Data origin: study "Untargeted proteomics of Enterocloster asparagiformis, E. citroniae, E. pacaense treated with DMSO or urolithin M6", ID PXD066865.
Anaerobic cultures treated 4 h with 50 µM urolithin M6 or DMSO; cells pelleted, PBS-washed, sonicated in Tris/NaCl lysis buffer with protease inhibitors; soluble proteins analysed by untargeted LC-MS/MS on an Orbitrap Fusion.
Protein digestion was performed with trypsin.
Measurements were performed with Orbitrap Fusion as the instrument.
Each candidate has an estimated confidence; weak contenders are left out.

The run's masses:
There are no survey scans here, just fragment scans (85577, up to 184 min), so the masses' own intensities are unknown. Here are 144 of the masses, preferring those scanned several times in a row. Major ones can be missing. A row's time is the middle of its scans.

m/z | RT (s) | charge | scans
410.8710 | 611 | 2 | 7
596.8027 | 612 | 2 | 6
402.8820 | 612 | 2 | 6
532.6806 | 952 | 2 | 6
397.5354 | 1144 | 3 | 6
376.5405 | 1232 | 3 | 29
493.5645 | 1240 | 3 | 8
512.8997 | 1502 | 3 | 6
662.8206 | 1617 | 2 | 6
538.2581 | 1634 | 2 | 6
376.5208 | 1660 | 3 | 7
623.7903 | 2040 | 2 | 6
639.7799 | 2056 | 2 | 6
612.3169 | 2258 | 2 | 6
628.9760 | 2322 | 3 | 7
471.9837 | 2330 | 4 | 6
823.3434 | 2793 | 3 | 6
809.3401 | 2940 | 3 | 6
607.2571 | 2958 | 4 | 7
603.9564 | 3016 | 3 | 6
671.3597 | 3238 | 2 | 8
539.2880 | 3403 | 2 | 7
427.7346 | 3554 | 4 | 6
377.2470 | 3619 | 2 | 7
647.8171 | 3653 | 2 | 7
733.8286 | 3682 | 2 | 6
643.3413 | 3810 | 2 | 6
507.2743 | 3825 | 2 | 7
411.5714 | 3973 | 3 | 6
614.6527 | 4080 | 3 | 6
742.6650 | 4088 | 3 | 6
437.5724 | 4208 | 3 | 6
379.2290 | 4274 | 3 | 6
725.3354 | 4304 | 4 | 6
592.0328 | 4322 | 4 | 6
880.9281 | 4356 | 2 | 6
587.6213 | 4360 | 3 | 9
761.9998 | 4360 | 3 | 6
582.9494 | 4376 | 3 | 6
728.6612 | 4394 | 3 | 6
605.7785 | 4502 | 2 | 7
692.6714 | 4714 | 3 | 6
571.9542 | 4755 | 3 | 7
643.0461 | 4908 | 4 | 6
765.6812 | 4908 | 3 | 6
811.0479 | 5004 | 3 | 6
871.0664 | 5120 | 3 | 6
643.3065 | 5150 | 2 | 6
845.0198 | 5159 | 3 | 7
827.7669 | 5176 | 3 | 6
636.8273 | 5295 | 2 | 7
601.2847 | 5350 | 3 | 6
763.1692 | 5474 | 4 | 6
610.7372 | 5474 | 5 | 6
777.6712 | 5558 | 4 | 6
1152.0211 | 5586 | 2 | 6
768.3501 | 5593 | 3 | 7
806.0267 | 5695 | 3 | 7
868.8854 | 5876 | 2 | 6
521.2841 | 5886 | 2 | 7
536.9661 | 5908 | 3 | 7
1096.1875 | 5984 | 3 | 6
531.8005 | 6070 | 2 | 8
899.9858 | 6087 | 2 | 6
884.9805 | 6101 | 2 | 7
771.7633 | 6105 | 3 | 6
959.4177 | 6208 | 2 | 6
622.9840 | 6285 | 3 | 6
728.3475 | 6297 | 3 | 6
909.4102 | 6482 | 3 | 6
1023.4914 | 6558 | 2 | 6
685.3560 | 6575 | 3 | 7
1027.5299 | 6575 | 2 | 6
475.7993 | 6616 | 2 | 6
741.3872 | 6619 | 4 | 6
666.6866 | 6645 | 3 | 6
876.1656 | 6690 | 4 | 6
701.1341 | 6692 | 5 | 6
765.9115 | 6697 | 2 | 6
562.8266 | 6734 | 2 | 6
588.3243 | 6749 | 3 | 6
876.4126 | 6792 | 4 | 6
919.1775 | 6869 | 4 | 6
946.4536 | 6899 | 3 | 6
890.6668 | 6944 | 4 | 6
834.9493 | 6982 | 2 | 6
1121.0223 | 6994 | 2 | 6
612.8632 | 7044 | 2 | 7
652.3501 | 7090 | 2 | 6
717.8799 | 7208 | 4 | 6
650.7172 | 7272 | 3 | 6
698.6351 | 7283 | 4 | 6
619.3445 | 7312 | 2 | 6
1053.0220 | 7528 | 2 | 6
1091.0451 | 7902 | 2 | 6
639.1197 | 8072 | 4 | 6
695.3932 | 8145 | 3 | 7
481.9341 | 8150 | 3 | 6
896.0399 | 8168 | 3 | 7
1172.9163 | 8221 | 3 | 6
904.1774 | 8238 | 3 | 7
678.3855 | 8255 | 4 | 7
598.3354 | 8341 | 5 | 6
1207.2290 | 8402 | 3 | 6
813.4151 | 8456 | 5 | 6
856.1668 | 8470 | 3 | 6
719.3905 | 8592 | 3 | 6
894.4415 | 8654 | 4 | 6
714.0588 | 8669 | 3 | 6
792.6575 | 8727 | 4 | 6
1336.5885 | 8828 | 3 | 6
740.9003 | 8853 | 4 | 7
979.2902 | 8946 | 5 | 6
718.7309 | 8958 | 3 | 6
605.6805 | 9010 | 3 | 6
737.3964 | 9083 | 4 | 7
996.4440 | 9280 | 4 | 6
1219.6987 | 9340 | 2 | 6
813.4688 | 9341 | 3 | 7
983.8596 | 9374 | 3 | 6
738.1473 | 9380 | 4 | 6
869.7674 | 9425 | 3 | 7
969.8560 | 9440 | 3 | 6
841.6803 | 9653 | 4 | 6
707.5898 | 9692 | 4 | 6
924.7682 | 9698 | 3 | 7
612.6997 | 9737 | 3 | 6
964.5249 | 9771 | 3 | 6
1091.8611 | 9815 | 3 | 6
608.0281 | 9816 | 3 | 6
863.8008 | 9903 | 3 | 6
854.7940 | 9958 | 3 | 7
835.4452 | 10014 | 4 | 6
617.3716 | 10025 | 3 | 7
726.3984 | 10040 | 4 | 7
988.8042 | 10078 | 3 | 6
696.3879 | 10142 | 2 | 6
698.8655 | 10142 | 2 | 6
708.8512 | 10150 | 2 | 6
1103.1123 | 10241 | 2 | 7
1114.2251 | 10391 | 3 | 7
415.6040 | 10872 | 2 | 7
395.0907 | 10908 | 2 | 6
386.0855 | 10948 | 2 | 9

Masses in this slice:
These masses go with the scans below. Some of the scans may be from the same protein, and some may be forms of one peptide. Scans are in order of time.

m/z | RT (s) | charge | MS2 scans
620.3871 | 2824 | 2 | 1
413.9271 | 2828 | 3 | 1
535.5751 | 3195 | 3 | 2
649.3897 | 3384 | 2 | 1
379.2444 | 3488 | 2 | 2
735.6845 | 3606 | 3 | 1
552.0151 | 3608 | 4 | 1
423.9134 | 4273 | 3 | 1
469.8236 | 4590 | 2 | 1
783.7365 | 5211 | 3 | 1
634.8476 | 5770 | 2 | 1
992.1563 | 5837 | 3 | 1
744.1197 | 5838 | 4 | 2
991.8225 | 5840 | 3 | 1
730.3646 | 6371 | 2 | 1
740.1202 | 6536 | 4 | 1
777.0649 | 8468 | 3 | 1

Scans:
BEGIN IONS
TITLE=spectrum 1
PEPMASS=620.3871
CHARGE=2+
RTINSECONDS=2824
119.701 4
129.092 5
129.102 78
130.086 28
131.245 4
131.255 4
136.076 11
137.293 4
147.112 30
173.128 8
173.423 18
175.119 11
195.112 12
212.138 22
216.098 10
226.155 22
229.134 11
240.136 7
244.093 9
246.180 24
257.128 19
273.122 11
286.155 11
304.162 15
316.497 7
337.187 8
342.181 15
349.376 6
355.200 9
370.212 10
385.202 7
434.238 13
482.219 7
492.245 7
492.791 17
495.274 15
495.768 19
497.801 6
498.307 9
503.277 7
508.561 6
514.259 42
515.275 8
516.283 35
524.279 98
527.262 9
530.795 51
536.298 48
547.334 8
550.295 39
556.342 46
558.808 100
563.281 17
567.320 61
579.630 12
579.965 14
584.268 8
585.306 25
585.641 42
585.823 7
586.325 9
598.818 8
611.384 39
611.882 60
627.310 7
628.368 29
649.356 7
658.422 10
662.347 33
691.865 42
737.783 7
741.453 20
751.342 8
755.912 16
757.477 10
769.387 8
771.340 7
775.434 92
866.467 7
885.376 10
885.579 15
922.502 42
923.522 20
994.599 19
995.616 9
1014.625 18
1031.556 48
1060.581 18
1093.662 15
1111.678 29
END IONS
Suggested sequence: KPEKVVELAVK
ID confidence: almost certain
From: 50S ribosomal protein L13 (rplM, C0CVE2, [Clostridium] asparagiforme)
Ion assignments: y1-H2O = 129.10, prec-NH3 2+ = 611.88, y10 2+ = 556.34, prec-H2O 2+ = 611.38, y1 = 147.11, y10 = 1111.68, y1-NH3 = 130.09, y2 = 246.18, b2 = 226.16, b9 = 994.60, y9 = 1014.63, b10 = 1093.66, y8 = 885.58, y7 = 757.48, y6 = 658.42, b3 = 355.20, b10 2+ = 547.33, b3-H2O = 337.19, b9 2+ = 497.80

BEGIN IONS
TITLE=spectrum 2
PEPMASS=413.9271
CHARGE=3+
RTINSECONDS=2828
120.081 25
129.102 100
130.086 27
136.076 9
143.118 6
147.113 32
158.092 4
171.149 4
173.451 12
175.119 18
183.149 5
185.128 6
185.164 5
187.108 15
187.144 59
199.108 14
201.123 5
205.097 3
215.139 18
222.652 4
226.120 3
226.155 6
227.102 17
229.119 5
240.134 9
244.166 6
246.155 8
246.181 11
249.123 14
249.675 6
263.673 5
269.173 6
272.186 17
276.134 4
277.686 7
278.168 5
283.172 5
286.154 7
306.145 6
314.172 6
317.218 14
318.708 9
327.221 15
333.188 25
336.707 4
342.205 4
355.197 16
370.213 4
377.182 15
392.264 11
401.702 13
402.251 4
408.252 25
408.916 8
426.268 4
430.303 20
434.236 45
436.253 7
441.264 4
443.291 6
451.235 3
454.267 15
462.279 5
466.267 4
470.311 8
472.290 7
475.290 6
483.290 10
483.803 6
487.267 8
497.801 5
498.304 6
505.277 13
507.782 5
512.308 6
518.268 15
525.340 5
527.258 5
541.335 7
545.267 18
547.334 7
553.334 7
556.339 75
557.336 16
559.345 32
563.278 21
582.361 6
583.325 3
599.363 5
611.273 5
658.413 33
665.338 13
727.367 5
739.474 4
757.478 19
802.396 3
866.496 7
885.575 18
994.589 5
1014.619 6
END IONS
Same neutral mass as scan 1, at another charge and at about the same time. The peaks in common include scan 1's b10 2+, y1, y2, y6, y7, y8, y9 and y10 2+.
Suggested sequence: KPEKVVELAVK
ID confidence: almost certain
From: 50S ribosomal protein L13 (rplM, C0CVE2, [Clostridium] asparagiforme)
Ion assignments: y1-H2O = 129.10, y10 2+ = 556.34, y6 = 658.41, y1 = 147.11, y5 = 559.35, y1-NH3 = 130.09, prec-NH3 3+ = 408.25, y4 = 430.30, y7 = 757.48, y8 = 885.58, b3 = 355.20, int(PEKV) = 454.27, y3 = 317.22, y2 = 246.18, b4 = 483.29, y5-H2O = 541.34, b10 2+ = 547.33, int(PEKVV) = 553.33, y8 2+ = 443.29, b2 = 226.16, y9 = 1014.62, b5 = 582.36, int(ELA) = 314.17, b9 = 994.59, b5-NH3 2+ = 283.17, b8 2+ = 462.28, b9 2+ = 497.80, y7-H2O = 739.47, int(VEL) = 342.21, b4-NH3 = 466.27

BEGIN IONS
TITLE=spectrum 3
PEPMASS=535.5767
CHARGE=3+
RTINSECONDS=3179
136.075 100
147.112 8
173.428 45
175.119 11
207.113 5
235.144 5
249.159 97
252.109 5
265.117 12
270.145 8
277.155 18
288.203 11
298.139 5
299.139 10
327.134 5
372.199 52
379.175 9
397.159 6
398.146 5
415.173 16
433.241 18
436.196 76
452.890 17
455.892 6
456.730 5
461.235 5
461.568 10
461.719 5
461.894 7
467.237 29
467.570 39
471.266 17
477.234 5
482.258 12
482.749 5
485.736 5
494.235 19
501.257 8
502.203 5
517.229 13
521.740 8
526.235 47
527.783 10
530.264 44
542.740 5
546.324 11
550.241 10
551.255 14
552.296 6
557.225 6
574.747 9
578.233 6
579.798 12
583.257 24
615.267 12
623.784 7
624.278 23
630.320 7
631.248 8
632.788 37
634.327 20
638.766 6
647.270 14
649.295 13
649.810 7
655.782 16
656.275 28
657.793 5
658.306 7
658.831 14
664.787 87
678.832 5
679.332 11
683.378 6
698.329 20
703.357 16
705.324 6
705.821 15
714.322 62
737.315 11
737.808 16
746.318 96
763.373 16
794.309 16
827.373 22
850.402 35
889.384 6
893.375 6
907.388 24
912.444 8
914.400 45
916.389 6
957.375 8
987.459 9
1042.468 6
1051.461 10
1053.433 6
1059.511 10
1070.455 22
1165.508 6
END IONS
Suggested sequence: IYYNHSEYVGGM[Oxidation]R
ID confidence: almost certain
From: 50S ribosomal protein L13 (rplM, C0CVE2, [Clostridium] asparagiforme)
Ion assignments: Y immonium = 136.08, a2 = 249.16, y12 2+ = 746.32, y11 2+ = 664.79, y4 = 436.20, y12-CH4SO 2+ = 714.32, y4-CH4SO = 372.20, y9 2+ = 526.24, y8 = 914.40, y11-CH4SO 2+ = 632.79, y8-CH4SO = 850.40, y11-NH3 2+ = 656.28, b7 = 907.39, y10 2+ = 583.26, y7 = 827.37, b8 = 1070.46, y6-CH4SO = 634.33, y6 = 698.33, y9-CH4SO 2+ = 494.24, b2 = 277.16, y5-CH4SO = 471.27, int(YNH) = 415.17, y12-NH3 2+ = 737.81, y7-CH4SO = 763.37, y11-H2O 2+ = 655.78, y10-CH4SO 2+ = 551.26, y9-H2O 2+ = 517.23, y12-H2O 2+ = 737.32, y1 = 175.12, y9 = 1051.46, int(YY-CO) = 299.14, y9-CH4SO = 987.46, y3 = 379.18, y10-NH3 2+ = 574.75, y10 = 1165.51, int(YYNH) = 578.23, a8 = 1042.47, b7-H2O = 889.38, b8-NH3 = 1053.43, int(YY) = 327.13, int(NH) = 252.11, int(YNHS) = 502.20

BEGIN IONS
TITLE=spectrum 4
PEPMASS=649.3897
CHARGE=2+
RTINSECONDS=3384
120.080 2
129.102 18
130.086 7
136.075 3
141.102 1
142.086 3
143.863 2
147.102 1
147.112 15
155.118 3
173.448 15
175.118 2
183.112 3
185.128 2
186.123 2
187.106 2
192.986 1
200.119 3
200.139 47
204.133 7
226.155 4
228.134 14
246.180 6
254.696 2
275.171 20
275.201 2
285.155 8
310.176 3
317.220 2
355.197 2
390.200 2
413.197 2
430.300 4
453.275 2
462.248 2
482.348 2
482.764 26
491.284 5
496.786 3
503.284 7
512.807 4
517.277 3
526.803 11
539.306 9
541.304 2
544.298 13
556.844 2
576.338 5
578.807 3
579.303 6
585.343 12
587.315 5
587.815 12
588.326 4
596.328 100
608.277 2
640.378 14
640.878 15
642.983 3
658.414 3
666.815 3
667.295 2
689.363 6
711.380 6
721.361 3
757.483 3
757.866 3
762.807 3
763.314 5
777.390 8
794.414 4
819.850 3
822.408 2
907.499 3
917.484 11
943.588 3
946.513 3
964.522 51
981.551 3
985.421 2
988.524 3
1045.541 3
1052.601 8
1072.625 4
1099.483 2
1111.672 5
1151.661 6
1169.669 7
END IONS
Relative to scan 1, the neutral mass is about 58.01 Da heavier. Recurring here: that scan's b2, b3, y1, y2, y6 and y7. Shifted by that mass, divided by the ion's charge: scan 1's b9 to 1052.60, b9 2+ to 526.80, b10 to 1151.66, b10 2+ to 576.34, y8 to 943.59.
Suggested sequence: KPEK[Carboxymethyl]VVELAVK
ID confidence: more likely than not
From: 50S ribosomal protein L13 (rplM, C0CVE2, [Clostridium] asparagiforme), if the peptide is right
Ion assignments: b8-NH3 = 964.52, b8-NH3 2+ = 482.76, y1-H2O = 129.10, y1 = 147.11, prec-NH3 2+ = 640.88, b5 = 640.38, y10 2+ = 585.34, b9 2+ = 526.80, b9 = 1052.60, y10 = 1169.67, y1-NH3 = 130.09, b10 = 1151.66, y2 = 246.18, b8 2+ = 491.28, b10 2+ = 576.34, y9 = 1072.63, b2 = 226.16, y4 = 430.30, y8 = 943.59, b8 = 981.55, y6 = 658.41, y7 = 757.48, y3 = 317.22, b4 = 541.30, b3 = 355.20

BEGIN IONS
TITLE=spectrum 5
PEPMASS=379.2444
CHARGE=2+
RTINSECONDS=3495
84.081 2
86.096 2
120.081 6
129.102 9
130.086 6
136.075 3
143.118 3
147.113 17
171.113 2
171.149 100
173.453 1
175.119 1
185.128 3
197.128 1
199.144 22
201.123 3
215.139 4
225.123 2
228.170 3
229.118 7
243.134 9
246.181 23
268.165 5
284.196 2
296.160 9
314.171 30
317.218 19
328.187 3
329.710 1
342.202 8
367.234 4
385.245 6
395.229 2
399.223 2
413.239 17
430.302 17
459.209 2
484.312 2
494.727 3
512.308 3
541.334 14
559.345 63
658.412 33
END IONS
Against scan 2, this peptide measures about 482.29 Da lighter. Shared peaks include scan 2's y1, y2, y3, y4, y5 and y6. Moved by the same mass: that scan's b9 to 512.31 (b5 here).
Suggested sequence: VVELAVK
ID confidence: almost certain
From: 50S ribosomal protein L13 (rplM, C0CVE2, [Clostridium] asparagiforme)
Ion assignments: a2 = 171.15, y5 = 559.35, y6 = 658.41, int(ELA) = 314.17, y2 = 246.18, b2 = 199.14, y3 = 317.22, y4 = 430.30, int(VELA) = 413.24, y1 = 147.11, y5-H2O = 541.33, int(EL) = 243.13, int(ELA-H2O) = 296.16, y1-H2O = 129.10, int(VEL) = 342.20, int(VE) = 229.12, y1-NH3 = 130.09, int(EL-CO) = 215.14, y2-H2O = 228.17, int(LA) = 185.13, b3 = 328.19, int(VE-CO) = 201.12, int(AV-CO) = 143.12, b5 = 512.31, K-NH3 immonium = 84.08, int(LAV) = 284.20, int(AV) = 171.11, L/I immonium = 86.10, a5 = 484.31, int(EL-H2O) = 225.12, y6 2+ = 329.71

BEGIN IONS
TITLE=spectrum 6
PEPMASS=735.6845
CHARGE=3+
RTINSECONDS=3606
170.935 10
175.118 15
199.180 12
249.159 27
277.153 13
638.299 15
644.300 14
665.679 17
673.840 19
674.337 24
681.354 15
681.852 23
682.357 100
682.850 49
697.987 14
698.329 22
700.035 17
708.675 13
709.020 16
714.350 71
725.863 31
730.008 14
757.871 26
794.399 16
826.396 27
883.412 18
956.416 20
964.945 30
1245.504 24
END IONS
Relative to scan 3, this peptide measures about 600.32 Da heavier. Shared peaks include scan 3's b2 and y1. Shifted by that mass, divided by the ion's charge: scan 3's y9 2+ to 826.40 (y14 2+ here), y10 2+ to 883.41 (y15 2+ here), y11 2+ to 964.95 (y16 2+ here).
Suggested sequence: IYYNHSEYVGGM[Oxidation]RETTLR
ID confidence: highly likely
From: 50S ribosomal protein L13 (rplM, C0CVE2, [Clostridium] asparagiforme)
Ion assignments: y12 2+ = 714.35, y13-CH4SO 2+ = 725.86, y16 2+ = 964.95, a2 = 249.16, y14 2+ = 826.40, y13 2+ = 757.87, y15 2+ = 883.41, y1 = 175.12, prec-NH3 3+ = 730.01, y17 3+ = 697.99, b2 = 277.15

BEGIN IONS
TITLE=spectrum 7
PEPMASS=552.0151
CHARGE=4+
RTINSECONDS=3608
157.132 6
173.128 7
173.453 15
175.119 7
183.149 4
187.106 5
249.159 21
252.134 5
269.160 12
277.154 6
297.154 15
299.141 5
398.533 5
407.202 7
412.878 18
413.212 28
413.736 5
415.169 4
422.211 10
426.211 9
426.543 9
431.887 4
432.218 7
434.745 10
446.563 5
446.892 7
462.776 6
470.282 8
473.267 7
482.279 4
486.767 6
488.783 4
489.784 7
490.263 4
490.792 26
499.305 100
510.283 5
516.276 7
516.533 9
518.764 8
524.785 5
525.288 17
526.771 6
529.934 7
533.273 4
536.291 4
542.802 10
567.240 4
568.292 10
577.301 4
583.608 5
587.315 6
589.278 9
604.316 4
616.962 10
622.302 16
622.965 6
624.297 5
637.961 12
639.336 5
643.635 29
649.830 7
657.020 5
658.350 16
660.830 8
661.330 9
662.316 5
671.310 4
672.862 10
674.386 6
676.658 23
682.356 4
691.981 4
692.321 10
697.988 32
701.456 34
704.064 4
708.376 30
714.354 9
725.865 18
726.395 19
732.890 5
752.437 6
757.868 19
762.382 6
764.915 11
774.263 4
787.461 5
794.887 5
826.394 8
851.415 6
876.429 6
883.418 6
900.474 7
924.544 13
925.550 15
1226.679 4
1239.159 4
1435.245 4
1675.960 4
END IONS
Same neutral mass as scan 6, in a different charge state and at about the same time. Recurring here: scan 6's b2, y1, y12 2+, y13 2+, y14 2+, y15 2+ and y17 3+.
Suggested sequence: IYYNHSEYVGGM[Oxidation]RETTLR
ID confidence: almost certain
From: 50S ribosomal protein L13 (rplM, C0CVE2, [Clostridium] asparagiforme)
Ion assignments: y17 3+ = 697.99, y16 3+ = 643.64, a2 = 249.16, y13 2+ = 757.87, y13-CH4SO 2+ = 725.87, b3-H2O = 422.21, y10 2+ = 568.29, y15 3+ = 589.28, y12 2+ = 714.35, y9 2+ = 518.76, y14 2+ = 826.39, y1 = 175.12, y11 2+ = 649.83, y4-NH3 = 473.27, y15 2+ = 883.42, b2 = 277.15, y15-CH4SO 2+ = 851.42, y9-CH4SO 2+ = 486.77, y12-CH4SO 2+ = 682.36

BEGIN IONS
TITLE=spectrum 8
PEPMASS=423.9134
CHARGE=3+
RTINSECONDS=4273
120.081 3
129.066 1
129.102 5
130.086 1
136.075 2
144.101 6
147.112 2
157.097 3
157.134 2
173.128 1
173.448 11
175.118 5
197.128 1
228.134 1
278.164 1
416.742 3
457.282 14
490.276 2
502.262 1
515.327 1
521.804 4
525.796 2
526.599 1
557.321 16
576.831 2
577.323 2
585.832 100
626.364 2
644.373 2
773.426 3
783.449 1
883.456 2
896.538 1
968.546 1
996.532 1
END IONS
Suggested sequence: VGAELREINIR
ID confidence: almost certain
From: Glutamine-dependent NAD(+) synthetase (nadE, A0ABV1DAI2, Enterocloster hominis)
Ion assignments: y10 2+ = 585.83, y9 2+ = 557.32, y7 2+ = 457.28, a2 = 129.10, y1 = 175.12, y8 2+ = 521.80, b2 = 157.10, y5 = 644.37, y10-NH3 2+ = 577.32, y10-H2O 2+ = 576.83, b6 = 626.36, y4 = 515.33, y6-NH3 = 783.45, b3 = 228.13, int(GA) = 129.07

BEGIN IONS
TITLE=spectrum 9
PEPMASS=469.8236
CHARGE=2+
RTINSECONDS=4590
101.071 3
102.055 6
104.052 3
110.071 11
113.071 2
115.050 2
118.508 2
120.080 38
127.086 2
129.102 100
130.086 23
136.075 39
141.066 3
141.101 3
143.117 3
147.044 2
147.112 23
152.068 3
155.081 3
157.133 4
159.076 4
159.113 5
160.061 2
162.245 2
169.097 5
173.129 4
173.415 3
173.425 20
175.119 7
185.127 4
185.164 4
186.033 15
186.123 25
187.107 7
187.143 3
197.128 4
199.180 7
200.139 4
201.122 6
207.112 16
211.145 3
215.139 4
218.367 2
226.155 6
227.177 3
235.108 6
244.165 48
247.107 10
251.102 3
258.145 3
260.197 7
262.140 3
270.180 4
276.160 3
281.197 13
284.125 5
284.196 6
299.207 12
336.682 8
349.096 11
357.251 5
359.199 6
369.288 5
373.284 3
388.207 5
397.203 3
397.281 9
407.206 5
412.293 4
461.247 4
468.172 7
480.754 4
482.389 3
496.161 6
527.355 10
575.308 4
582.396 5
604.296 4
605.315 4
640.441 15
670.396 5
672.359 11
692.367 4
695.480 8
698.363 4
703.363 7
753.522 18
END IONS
Suggested sequence: GKLLGIIPK
ID confidence: almost certain
From: Glutamine-dependent NAD(+) synthetase (nadE, A0ABV1DAI2, Enterocloster hominis)
Ion assignments: y1-H2O = 129.10, y2 = 244.17, b2 = 186.12, y1-NH3 = 130.09, y1 = 147.11, y7 = 753.52, y6 = 640.44, b3-H2O = 281.20, b3 = 299.21, y5 = 527.36, int(LLGI) = 397.28, b7 = 695.48, b5-H2O 2+ = 226.16, int(LLG) = 284.20, b2-NH3 = 169.10, y3 = 357.25, b6 = 582.40, b4 = 412.29

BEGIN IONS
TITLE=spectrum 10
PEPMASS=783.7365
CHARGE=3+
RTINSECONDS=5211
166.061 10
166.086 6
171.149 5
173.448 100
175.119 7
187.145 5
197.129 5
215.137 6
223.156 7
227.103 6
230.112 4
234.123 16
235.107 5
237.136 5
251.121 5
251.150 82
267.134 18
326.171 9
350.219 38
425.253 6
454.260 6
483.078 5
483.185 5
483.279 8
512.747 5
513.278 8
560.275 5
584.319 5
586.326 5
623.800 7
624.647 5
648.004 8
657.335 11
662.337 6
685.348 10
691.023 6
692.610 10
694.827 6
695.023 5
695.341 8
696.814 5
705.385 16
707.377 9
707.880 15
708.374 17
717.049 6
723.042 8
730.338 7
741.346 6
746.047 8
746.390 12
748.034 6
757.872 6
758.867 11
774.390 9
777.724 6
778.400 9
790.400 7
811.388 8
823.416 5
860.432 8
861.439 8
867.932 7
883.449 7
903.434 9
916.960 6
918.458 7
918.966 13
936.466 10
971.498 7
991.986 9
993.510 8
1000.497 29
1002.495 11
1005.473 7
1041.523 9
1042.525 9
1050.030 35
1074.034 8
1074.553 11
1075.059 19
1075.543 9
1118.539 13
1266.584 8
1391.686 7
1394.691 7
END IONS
Suggested sequence: LHVYAGPDHQQAAQKPEVLTF
ID confidence: almost certain
From: 50S ribosomal protein L13 (rplM, C0CVE2, [Clostridium] asparagiforme)
Ion assignments: b2 = 251.15, b3 = 350.22, y19 2+ = 1050.03, y18 2+ = 1000.50, y2 = 267.13, y6 = 705.39, y17 2+ = 918.97, b10 = 1118.54, b14 2+ = 758.87, y18-NH3 2+ = 991.99, int(PEV) = 326.17, y19-NH3 2+ = 1041.52, y20 3+ = 746.05, b4 = 513.28, a2 = 223.16, b11 2+ = 623.80, y16 2+ = 883.45, int(AQKP) = 425.25, y1 = 166.09, b5 = 584.32

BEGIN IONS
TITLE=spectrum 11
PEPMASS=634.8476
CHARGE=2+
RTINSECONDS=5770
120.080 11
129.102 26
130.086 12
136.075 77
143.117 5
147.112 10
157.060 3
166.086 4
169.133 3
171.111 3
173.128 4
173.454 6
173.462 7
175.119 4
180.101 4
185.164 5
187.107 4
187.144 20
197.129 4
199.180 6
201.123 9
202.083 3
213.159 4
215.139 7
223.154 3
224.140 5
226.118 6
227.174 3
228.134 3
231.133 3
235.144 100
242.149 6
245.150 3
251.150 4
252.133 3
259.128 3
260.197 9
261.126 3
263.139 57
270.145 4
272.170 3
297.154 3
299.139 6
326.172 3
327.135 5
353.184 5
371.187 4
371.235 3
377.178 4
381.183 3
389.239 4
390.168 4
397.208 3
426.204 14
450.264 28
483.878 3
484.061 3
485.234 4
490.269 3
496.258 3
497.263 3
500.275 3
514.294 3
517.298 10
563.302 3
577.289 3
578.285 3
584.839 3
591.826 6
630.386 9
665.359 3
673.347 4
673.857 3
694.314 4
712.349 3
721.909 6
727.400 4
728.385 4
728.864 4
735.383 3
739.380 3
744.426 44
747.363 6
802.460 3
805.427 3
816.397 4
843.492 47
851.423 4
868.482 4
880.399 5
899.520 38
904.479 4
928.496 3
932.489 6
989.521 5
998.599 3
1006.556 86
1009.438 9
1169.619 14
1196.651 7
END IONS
Suggested sequence: VYYVNLQEIK
ID confidence: almost certain
From: SPFH domain-containing protein (WMQ36_06545, A0ABV1D2N1, Enterocloster hominis)
Ion assignments: a2 = 235.14, y8 = 1006.56, Y immonium = 136.08, b2 = 263.14, y7 = 843.49, y6 = 744.43, y1-H2O = 129.10, b3 = 426.20, y9 = 1169.62, y1-NH3 = 130.09, y1 = 147.11, y4 = 517.30, y5 = 630.39, y2 = 260.20, int(YY-CO) = 299.14, int(LQ) = 242.15, int(YY) = 327.14, y8-NH3 = 989.52, y3 = 389.24, y6-NH3 = 727.40, int(NLQE) = 485.23, int(NL) = 228.13, int(YVNL) = 490.27, y4-NH3 = 500.28

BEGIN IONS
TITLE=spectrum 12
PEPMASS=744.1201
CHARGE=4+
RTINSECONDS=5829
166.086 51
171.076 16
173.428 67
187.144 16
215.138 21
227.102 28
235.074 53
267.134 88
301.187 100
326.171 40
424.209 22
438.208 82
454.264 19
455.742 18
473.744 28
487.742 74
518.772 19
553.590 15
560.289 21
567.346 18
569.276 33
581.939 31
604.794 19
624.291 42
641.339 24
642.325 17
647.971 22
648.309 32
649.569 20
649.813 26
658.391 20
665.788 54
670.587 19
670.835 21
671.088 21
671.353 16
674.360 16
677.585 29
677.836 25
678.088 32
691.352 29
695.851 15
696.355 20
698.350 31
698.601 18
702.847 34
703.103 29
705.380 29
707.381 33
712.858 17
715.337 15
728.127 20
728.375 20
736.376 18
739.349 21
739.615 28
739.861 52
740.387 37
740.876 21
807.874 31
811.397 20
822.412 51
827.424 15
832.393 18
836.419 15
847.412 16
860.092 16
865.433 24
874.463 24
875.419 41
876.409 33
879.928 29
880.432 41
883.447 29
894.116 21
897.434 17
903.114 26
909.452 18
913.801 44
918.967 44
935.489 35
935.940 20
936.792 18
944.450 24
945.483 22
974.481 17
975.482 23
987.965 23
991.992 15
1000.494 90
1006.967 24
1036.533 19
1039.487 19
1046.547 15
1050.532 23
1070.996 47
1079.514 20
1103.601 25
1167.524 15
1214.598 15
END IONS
Against scan 10, the neutral mass is about 624.26 Da heavier. The peaks in common include scan 10's y1, y2, y6, y16 2+, y17 2+ and y18 2+. Shifted by that mass, divided by the ion's charge: scan 10's b2 to 875.42 (b7 here), b3 to 974.48 (b8 here), b11 2+ to 935.94 (b16 2+ here), b14 2+ to 1071.00 (b19 2+ here).
Suggested sequence: SM[Oxidation]FDKLHVYAGPDHQQAAQKPEVLTF
ID confidence: almost certain
From: 50S ribosomal protein L13 (rplM, C0CVE2, [Clostridium] asparagiforme)
Ion assignments: y18 2+ = 1000.49, y2 = 267.13, b7 2+ = 438.21, b8 2+ = 487.74, b2 = 235.07, prec-NH3 4+ = 739.86, y1 = 166.09, b19 2+ = 1071.00, y24 3+ = 913.80, y17 2+ = 918.97, b16 3+ = 624.29, b7 = 875.42, int(PEV) = 326.17, y13-NH3 2+ = 740.39, b9 2+ = 569.28, b17 3+ iso1 = 648.31, b14 2+ = 807.87, y16 2+ = 883.45, y6 = 705.38, int(PE) = 227.10, prec-H2O 4+ = 739.62, b24 3+ = 903.11, y10 = 1103.60, b18 2+ = 1006.97, b23 3+ = 865.43, b17 3+ = 647.97, int(LT) = 215.14, b13 2+ = 739.35, b16 2+ = 935.94, b10 2+ = 604.79, int(KPEV) = 454.26, b25 3+ = 936.79, b22 3+ = 832.39, b8 = 974.48, a7 = 847.41, y12-H2O 2+ = 671.35, b2-CH4SO = 171.08, int(LT-CO) = 187.14, y18-NH3 2+ = 991.99

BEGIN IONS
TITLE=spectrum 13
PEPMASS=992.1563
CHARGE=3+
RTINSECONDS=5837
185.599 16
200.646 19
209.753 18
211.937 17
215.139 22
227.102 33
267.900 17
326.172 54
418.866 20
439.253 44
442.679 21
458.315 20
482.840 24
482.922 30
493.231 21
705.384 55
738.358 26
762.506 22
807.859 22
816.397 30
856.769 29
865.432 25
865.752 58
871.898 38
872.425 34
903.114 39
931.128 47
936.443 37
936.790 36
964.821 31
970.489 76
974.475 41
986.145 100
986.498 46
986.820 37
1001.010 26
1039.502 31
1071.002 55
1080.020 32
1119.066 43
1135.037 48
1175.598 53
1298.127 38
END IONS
Suggested sequence: SM[Oxidation]FDKLHVYAGPDHQQAAQKPEVLTF via the M+1 peak
ID confidence: about even
From: 50S ribosomal protein L13 (rplM, C0CVE2, [Clostridium] asparagiforme), if the peptide is right
Ion assignments: prec-NH3 3+ = 986.15, prec-CH4SO 3+ = 970.49, b19 2+ = 1071.00, y6 = 705.38, int(PEV) = 326.17, b20 2+ = 1135.04, int(PEVL) = 439.25, b8 = 974.48, b15 2+ = 871.90, b6 = 738.36, b14 2+ = 807.86

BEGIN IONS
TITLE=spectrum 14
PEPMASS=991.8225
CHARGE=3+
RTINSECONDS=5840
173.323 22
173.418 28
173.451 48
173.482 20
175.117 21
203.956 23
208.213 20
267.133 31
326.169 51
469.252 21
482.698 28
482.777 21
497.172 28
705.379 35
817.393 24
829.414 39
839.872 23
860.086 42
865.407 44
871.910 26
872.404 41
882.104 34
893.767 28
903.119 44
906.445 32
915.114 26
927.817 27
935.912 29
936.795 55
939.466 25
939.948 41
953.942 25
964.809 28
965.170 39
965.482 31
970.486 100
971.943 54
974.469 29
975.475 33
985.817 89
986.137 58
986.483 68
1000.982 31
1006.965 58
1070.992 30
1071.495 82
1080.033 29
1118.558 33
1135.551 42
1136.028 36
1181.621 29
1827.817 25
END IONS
The same neutral mass as scan 12, at another charge and at about the same time. The peaks in common include scan 12's b8, b18 2+, b19 2+, y2 and y6.
Suggested sequence: SM[Oxidation]FDKLHVYAGPDHQQAAQKPEVLTF
ID confidence: highly likely
From: 50S ribosomal protein L13 (rplM, C0CVE2, [Clostridium] asparagiforme)
Ion assignments: prec-CH4SO 3+ = 970.49, prec-H2O 3+ = 985.82, b18 2+ = 1006.97, prec-NH3 3+ = 986.14, int(PEV) = 326.17, y6 = 705.38, b8 iso1 = 975.48, y20 2+ = 1118.56, y2 = 267.13, b19 2+ = 1070.99, b8 = 974.47, b4 = 497.17

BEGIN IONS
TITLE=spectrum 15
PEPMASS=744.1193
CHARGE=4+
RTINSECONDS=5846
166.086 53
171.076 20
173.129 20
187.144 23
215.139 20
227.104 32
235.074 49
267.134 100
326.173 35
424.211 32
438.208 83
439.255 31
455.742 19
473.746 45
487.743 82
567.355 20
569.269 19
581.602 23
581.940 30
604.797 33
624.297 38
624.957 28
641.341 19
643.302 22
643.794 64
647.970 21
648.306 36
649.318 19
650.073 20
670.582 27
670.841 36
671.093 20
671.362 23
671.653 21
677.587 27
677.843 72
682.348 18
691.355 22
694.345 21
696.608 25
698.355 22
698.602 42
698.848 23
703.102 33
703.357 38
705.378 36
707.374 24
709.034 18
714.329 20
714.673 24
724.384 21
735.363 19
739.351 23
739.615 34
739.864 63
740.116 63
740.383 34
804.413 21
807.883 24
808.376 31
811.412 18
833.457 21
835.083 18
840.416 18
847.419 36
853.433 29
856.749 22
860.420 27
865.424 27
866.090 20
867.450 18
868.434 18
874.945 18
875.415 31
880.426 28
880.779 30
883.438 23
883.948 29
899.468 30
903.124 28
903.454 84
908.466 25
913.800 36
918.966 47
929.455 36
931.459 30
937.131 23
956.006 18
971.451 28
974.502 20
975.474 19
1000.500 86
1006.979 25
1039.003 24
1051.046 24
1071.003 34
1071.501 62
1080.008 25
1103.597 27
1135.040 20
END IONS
Same neutral mass as scan 14, at another charge and at about the same time. Recurring here: scan 14's b18 2+, b19 2+, y2 and y6.
Suggested sequence: SM[Oxidation]FDKLHVYAGPDHQQAAQKPEVLTF
ID confidence: almost certain
From: 50S ribosomal protein L13 (rplM, C0CVE2, [Clostridium] asparagiforme)
Ion assignments: y2 = 267.13, y18 2+ = 1000.50, b24 3+ iso1 = 903.45, b7 2+ = 438.21, b8 2+ = 487.74, prec-NH3 4+ = 739.86, prec-NH3 4+ iso1 = 740.12, b19 2+ iso1 = 1071.50, y1 = 166.09, b2 = 235.07, y17 2+ = 918.97, b16 3+ = 624.30, a7 = 847.42, y24 3+ = 913.80, b17 3+ iso1 = 648.31, y6 = 705.38, int(PEV) = 326.17, y13-NH3 2+ = 740.38, prec-H2O 4+ = 739.62, b19 2+ = 1071.00, b10 2+ = 604.80, b7 = 875.42, int(PEVL) = 439.26, b15 3+ iso1 = 581.94, b17 2+ = 971.45, b24 3+ = 903.12, y10 = 1103.60, b23 3+ = 865.42, b18 2+ = 1006.98, b14 2+ = 807.88, y12-H2O 2+ = 671.36, b13 2+ = 739.35, b15 3+ = 581.60, y16 2+ = 883.44, b18 3+ = 671.65, b17 3+ = 647.97, b2-CH4SO = 171.08, b19 3+ = 714.33, b20 2+ = 1135.04, b9 2+ = 569.27, b7-CH4SO = 811.41, y16-NH3 2+ = 874.95

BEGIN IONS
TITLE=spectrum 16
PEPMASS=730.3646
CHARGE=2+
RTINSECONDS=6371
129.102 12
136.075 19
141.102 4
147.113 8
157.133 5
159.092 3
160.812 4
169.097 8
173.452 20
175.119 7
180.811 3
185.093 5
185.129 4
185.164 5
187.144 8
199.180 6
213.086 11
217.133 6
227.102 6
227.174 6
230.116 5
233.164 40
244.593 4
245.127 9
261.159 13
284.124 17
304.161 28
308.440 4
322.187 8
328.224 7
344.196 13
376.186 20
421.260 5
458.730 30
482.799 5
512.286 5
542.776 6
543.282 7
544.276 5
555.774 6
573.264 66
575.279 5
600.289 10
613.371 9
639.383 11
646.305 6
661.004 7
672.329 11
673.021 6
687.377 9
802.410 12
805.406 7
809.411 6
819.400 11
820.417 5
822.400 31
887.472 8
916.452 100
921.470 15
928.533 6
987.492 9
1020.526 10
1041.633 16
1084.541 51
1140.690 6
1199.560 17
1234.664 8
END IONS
Suggested sequence: FIDPAPFVPGDER
ID confidence: almost certain
From: Glutamine-dependent NAD(+) synthetase (nadE, A0ABV1DAI2, Enterocloster hominis)
Ion assignments: y8 = 916.45, y5 = 573.26, y10 = 1084.54, a2 = 233.16, y8 2+ = 458.73, y2 = 304.16, b3 = 376.19, int(DPA) = 284.12, y11 = 1199.56, b2 = 261.16, int(PFV) = 344.20, y7 = 819.40, int(DP) = 213.09, y6 = 672.33, y11 2+ = 600.29, int(PF) = 245.13, y9 = 987.49, b8 = 887.47, int(PA) = 169.10, y10 2+ iso1 = 543.28, y1 = 175.12, y10 2+ = 542.78, int(PF-CO) = 217.13, b5 = 544.28, int(DP-CO) = 185.09, int(PAPFV) = 512.29, int(PA-CO) = 141.10

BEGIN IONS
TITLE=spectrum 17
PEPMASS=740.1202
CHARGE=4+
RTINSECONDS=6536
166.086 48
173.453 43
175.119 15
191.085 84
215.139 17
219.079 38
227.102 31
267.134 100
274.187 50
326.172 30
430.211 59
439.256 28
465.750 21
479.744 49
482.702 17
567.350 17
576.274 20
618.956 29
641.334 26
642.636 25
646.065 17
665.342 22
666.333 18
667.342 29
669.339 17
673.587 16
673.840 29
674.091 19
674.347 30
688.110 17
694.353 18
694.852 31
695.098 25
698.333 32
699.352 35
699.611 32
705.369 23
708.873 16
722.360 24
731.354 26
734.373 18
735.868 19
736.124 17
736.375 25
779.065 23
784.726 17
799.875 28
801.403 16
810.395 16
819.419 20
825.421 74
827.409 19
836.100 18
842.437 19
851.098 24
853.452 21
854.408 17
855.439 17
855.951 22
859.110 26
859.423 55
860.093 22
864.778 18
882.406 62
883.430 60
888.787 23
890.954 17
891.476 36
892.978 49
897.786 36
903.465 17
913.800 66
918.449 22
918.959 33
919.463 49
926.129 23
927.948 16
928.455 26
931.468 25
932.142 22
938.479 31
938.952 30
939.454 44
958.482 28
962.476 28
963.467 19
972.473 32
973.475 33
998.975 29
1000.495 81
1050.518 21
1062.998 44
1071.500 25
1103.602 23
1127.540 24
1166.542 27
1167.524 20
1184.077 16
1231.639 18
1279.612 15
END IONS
Relative to scan 14, the neutral mass is about 15.99 Da lighter. Recurring here: that scan's y2 and y6. Shifted by that mass, divided by the ion's charge: scan 14's b8 to 958.48, b18 2+ to 998.98, b19 2+ to 1063.00.
Suggested sequence: SMFDKLHVYAGPDHQQAAQKPEVLTF
ID confidence: almost certain
From: 50S ribosomal protein L13 (rplM, C0CVE2, [Clostridium] asparagiforme)
Ion assignments: y2 = 267.13, a2 = 191.09, y18 2+ = 1000.50, y24 3+ = 913.80, y16 2+ = 883.43, b7 2+ = 430.21, b7 = 859.42, y17 2+ iso1 = 919.46, b8 2+ = 479.74, y1 = 166.09, b19 2+ = 1063.00, b2 = 219.08, b24 3+ = 897.79, y17 2+ = 918.96, int(PE) = 227.10, b12 2+ iso1 = 674.35, int(PEV) = 326.17, y18 3+ = 667.34, b18 2+ = 998.98, b16 3+ = 618.96, b12 2+ = 673.84, b8 = 958.48, int(PEVL) = 439.26, b14 2+ = 799.88, b13 2+ = 731.35, b16 2+ iso1 = 928.46, prec-NH3 4+ iso2 = 736.38, b17 3+ = 642.64, b25 3+ = 931.47, b6 = 722.36, y10 = 1103.60, y6 = 705.37, b23 3+ = 860.09, b15 3+ = 576.27, b17 2+ = 963.47, prec-NH3 4+ = 735.87, y23 3+ = 864.78, prec-NH3 4+ iso1 = 736.12, int(LT) = 215.14, b16 2+ = 927.95

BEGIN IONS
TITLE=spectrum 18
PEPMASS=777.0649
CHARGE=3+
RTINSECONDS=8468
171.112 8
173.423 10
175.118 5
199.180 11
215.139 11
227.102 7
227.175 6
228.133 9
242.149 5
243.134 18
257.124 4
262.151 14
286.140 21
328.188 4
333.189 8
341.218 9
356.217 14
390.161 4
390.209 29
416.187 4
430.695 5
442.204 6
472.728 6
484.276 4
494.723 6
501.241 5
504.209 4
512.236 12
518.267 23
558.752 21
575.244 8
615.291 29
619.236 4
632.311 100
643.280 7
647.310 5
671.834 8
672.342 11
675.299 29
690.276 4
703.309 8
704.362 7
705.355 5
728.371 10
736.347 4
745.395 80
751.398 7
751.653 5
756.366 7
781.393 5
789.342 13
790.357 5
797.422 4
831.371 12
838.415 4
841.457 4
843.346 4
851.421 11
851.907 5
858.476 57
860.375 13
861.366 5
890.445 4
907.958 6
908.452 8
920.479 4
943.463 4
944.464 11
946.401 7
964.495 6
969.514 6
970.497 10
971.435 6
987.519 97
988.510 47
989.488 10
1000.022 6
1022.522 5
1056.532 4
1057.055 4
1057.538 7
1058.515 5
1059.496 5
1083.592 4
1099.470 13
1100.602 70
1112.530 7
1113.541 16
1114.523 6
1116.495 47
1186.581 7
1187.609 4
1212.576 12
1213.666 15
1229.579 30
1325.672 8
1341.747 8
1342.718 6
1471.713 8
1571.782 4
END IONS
Suggested sequence: VADPEYNAQQIIELINQGASR
ID confidence: almost certain
From: Glutamine-dependent NAD(+) synthetase (nadE, A0ABV1DAI2, Enterocloster hominis)
Ion assignments: y6 = 632.31, y9 = 987.52, y7 = 745.40, y10 = 1100.60, y8 = 858.48, b10 = 1116.50, b11 = 1229.58, b6 = 675.30, y6-NH3 = 615.29, y4 = 390.21, y5 = 518.27, b3 = 286.14, int(IE) = 243.13, y2 = 262.15, int(IIE) = 356.22, b10-NH3 = 1099.47, b7 = 789.34, b8 = 860.38, b5 = 512.24, int(II-CO) = 199.18, int(IE-CO) = 215.14, y9-NH3 = 970.50, y7-NH3 = 728.37, int(IN) = 228.13, int(LIN) = 341.22, b13 = 1471.71, b2 = 171.11, y12 = 1341.75, int(PEYNAQ) = 703.31, y3 = 333.19, int(PEYNA) = 575.24, int(PE) = 227.10, int(NAQQ) = 442.20, int(II) = 227.18, y9-H2O = 969.51, y1 = 175.12, y18 2+ = 1022.52, int(QI) = 242.15, y5-NH3 = 501.24, int(QQ) = 257.12, int(PEYN) = 504.21, y8-NH3 = 841.46, b8-NH3 = 843.35, int(QIIE) = 484.28

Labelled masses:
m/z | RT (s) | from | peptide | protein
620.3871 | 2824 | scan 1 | KPEKVVELAVK | rplM
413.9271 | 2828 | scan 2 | KPEKVVELAVK | rplM
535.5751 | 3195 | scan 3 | IYYNHSEYVGGM[Oxidation]R | rplM
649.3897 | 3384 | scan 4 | KPEK[Carboxymethyl]VVELAVK (uncertain) | rplM, if the peptide is right
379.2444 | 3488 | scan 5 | VVELAVK | rplM
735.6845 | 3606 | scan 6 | IYYNHSEYVGGM[Oxidation]RETTLR | rplM
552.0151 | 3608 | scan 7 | IYYNHSEYVGGM[Oxidation]RETTLR | rplM
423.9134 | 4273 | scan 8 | VGAELREINIR | nadE
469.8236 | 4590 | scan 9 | GKLLGIIPK | nadE
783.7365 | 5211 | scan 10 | LHVYAGPDHQQAAQKPEVLTF | rplM
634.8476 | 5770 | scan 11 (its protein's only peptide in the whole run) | VYYVNLQEIK | SPFH domain-containing protein (A0ABV1D2N1) (rests on one peptide)
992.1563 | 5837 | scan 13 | SM[Oxidation]FDKLHVYAGPDHQQAAQKPEVLTF via the M+1 peak (uncertain) | rplM, if the peptide is right
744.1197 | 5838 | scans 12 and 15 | SM[Oxidation]FDKLHVYAGPDHQQAAQKPEVLTF | rplM
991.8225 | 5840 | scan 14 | SM[Oxidation]FDKLHVYAGPDHQQAAQKPEVLTF | rplM
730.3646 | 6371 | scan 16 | FIDPAPFVPGDER | nadE
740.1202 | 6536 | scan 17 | SMFDKLHVYAGPDHQQAAQKPEVLTF | rplM
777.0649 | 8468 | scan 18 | VADPEYNAQQIIELINQGASR | nadE

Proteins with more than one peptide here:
- Scans 1, 2, 3, 5, 6, 7, 10, 12, 14, 15 and 17: 6 peptides of 50S ribosomal protein L13 (rplM, C0CVE2, [Clostridium] asparagiforme). These scans cover residues 26-43, 49-59 and 70-95 of its 95 residues. Scans 4 and 13 may belong here too.
- Scans 8, 9, 16 and 18: 4 peptides of Glutamine-dependent NAD(+) synthetase (nadE, A0ABV1DAI2, Enterocloster hominis). These scans cover residues 17-37, 107-115, 328-340 and 425-435 of its 659 residues.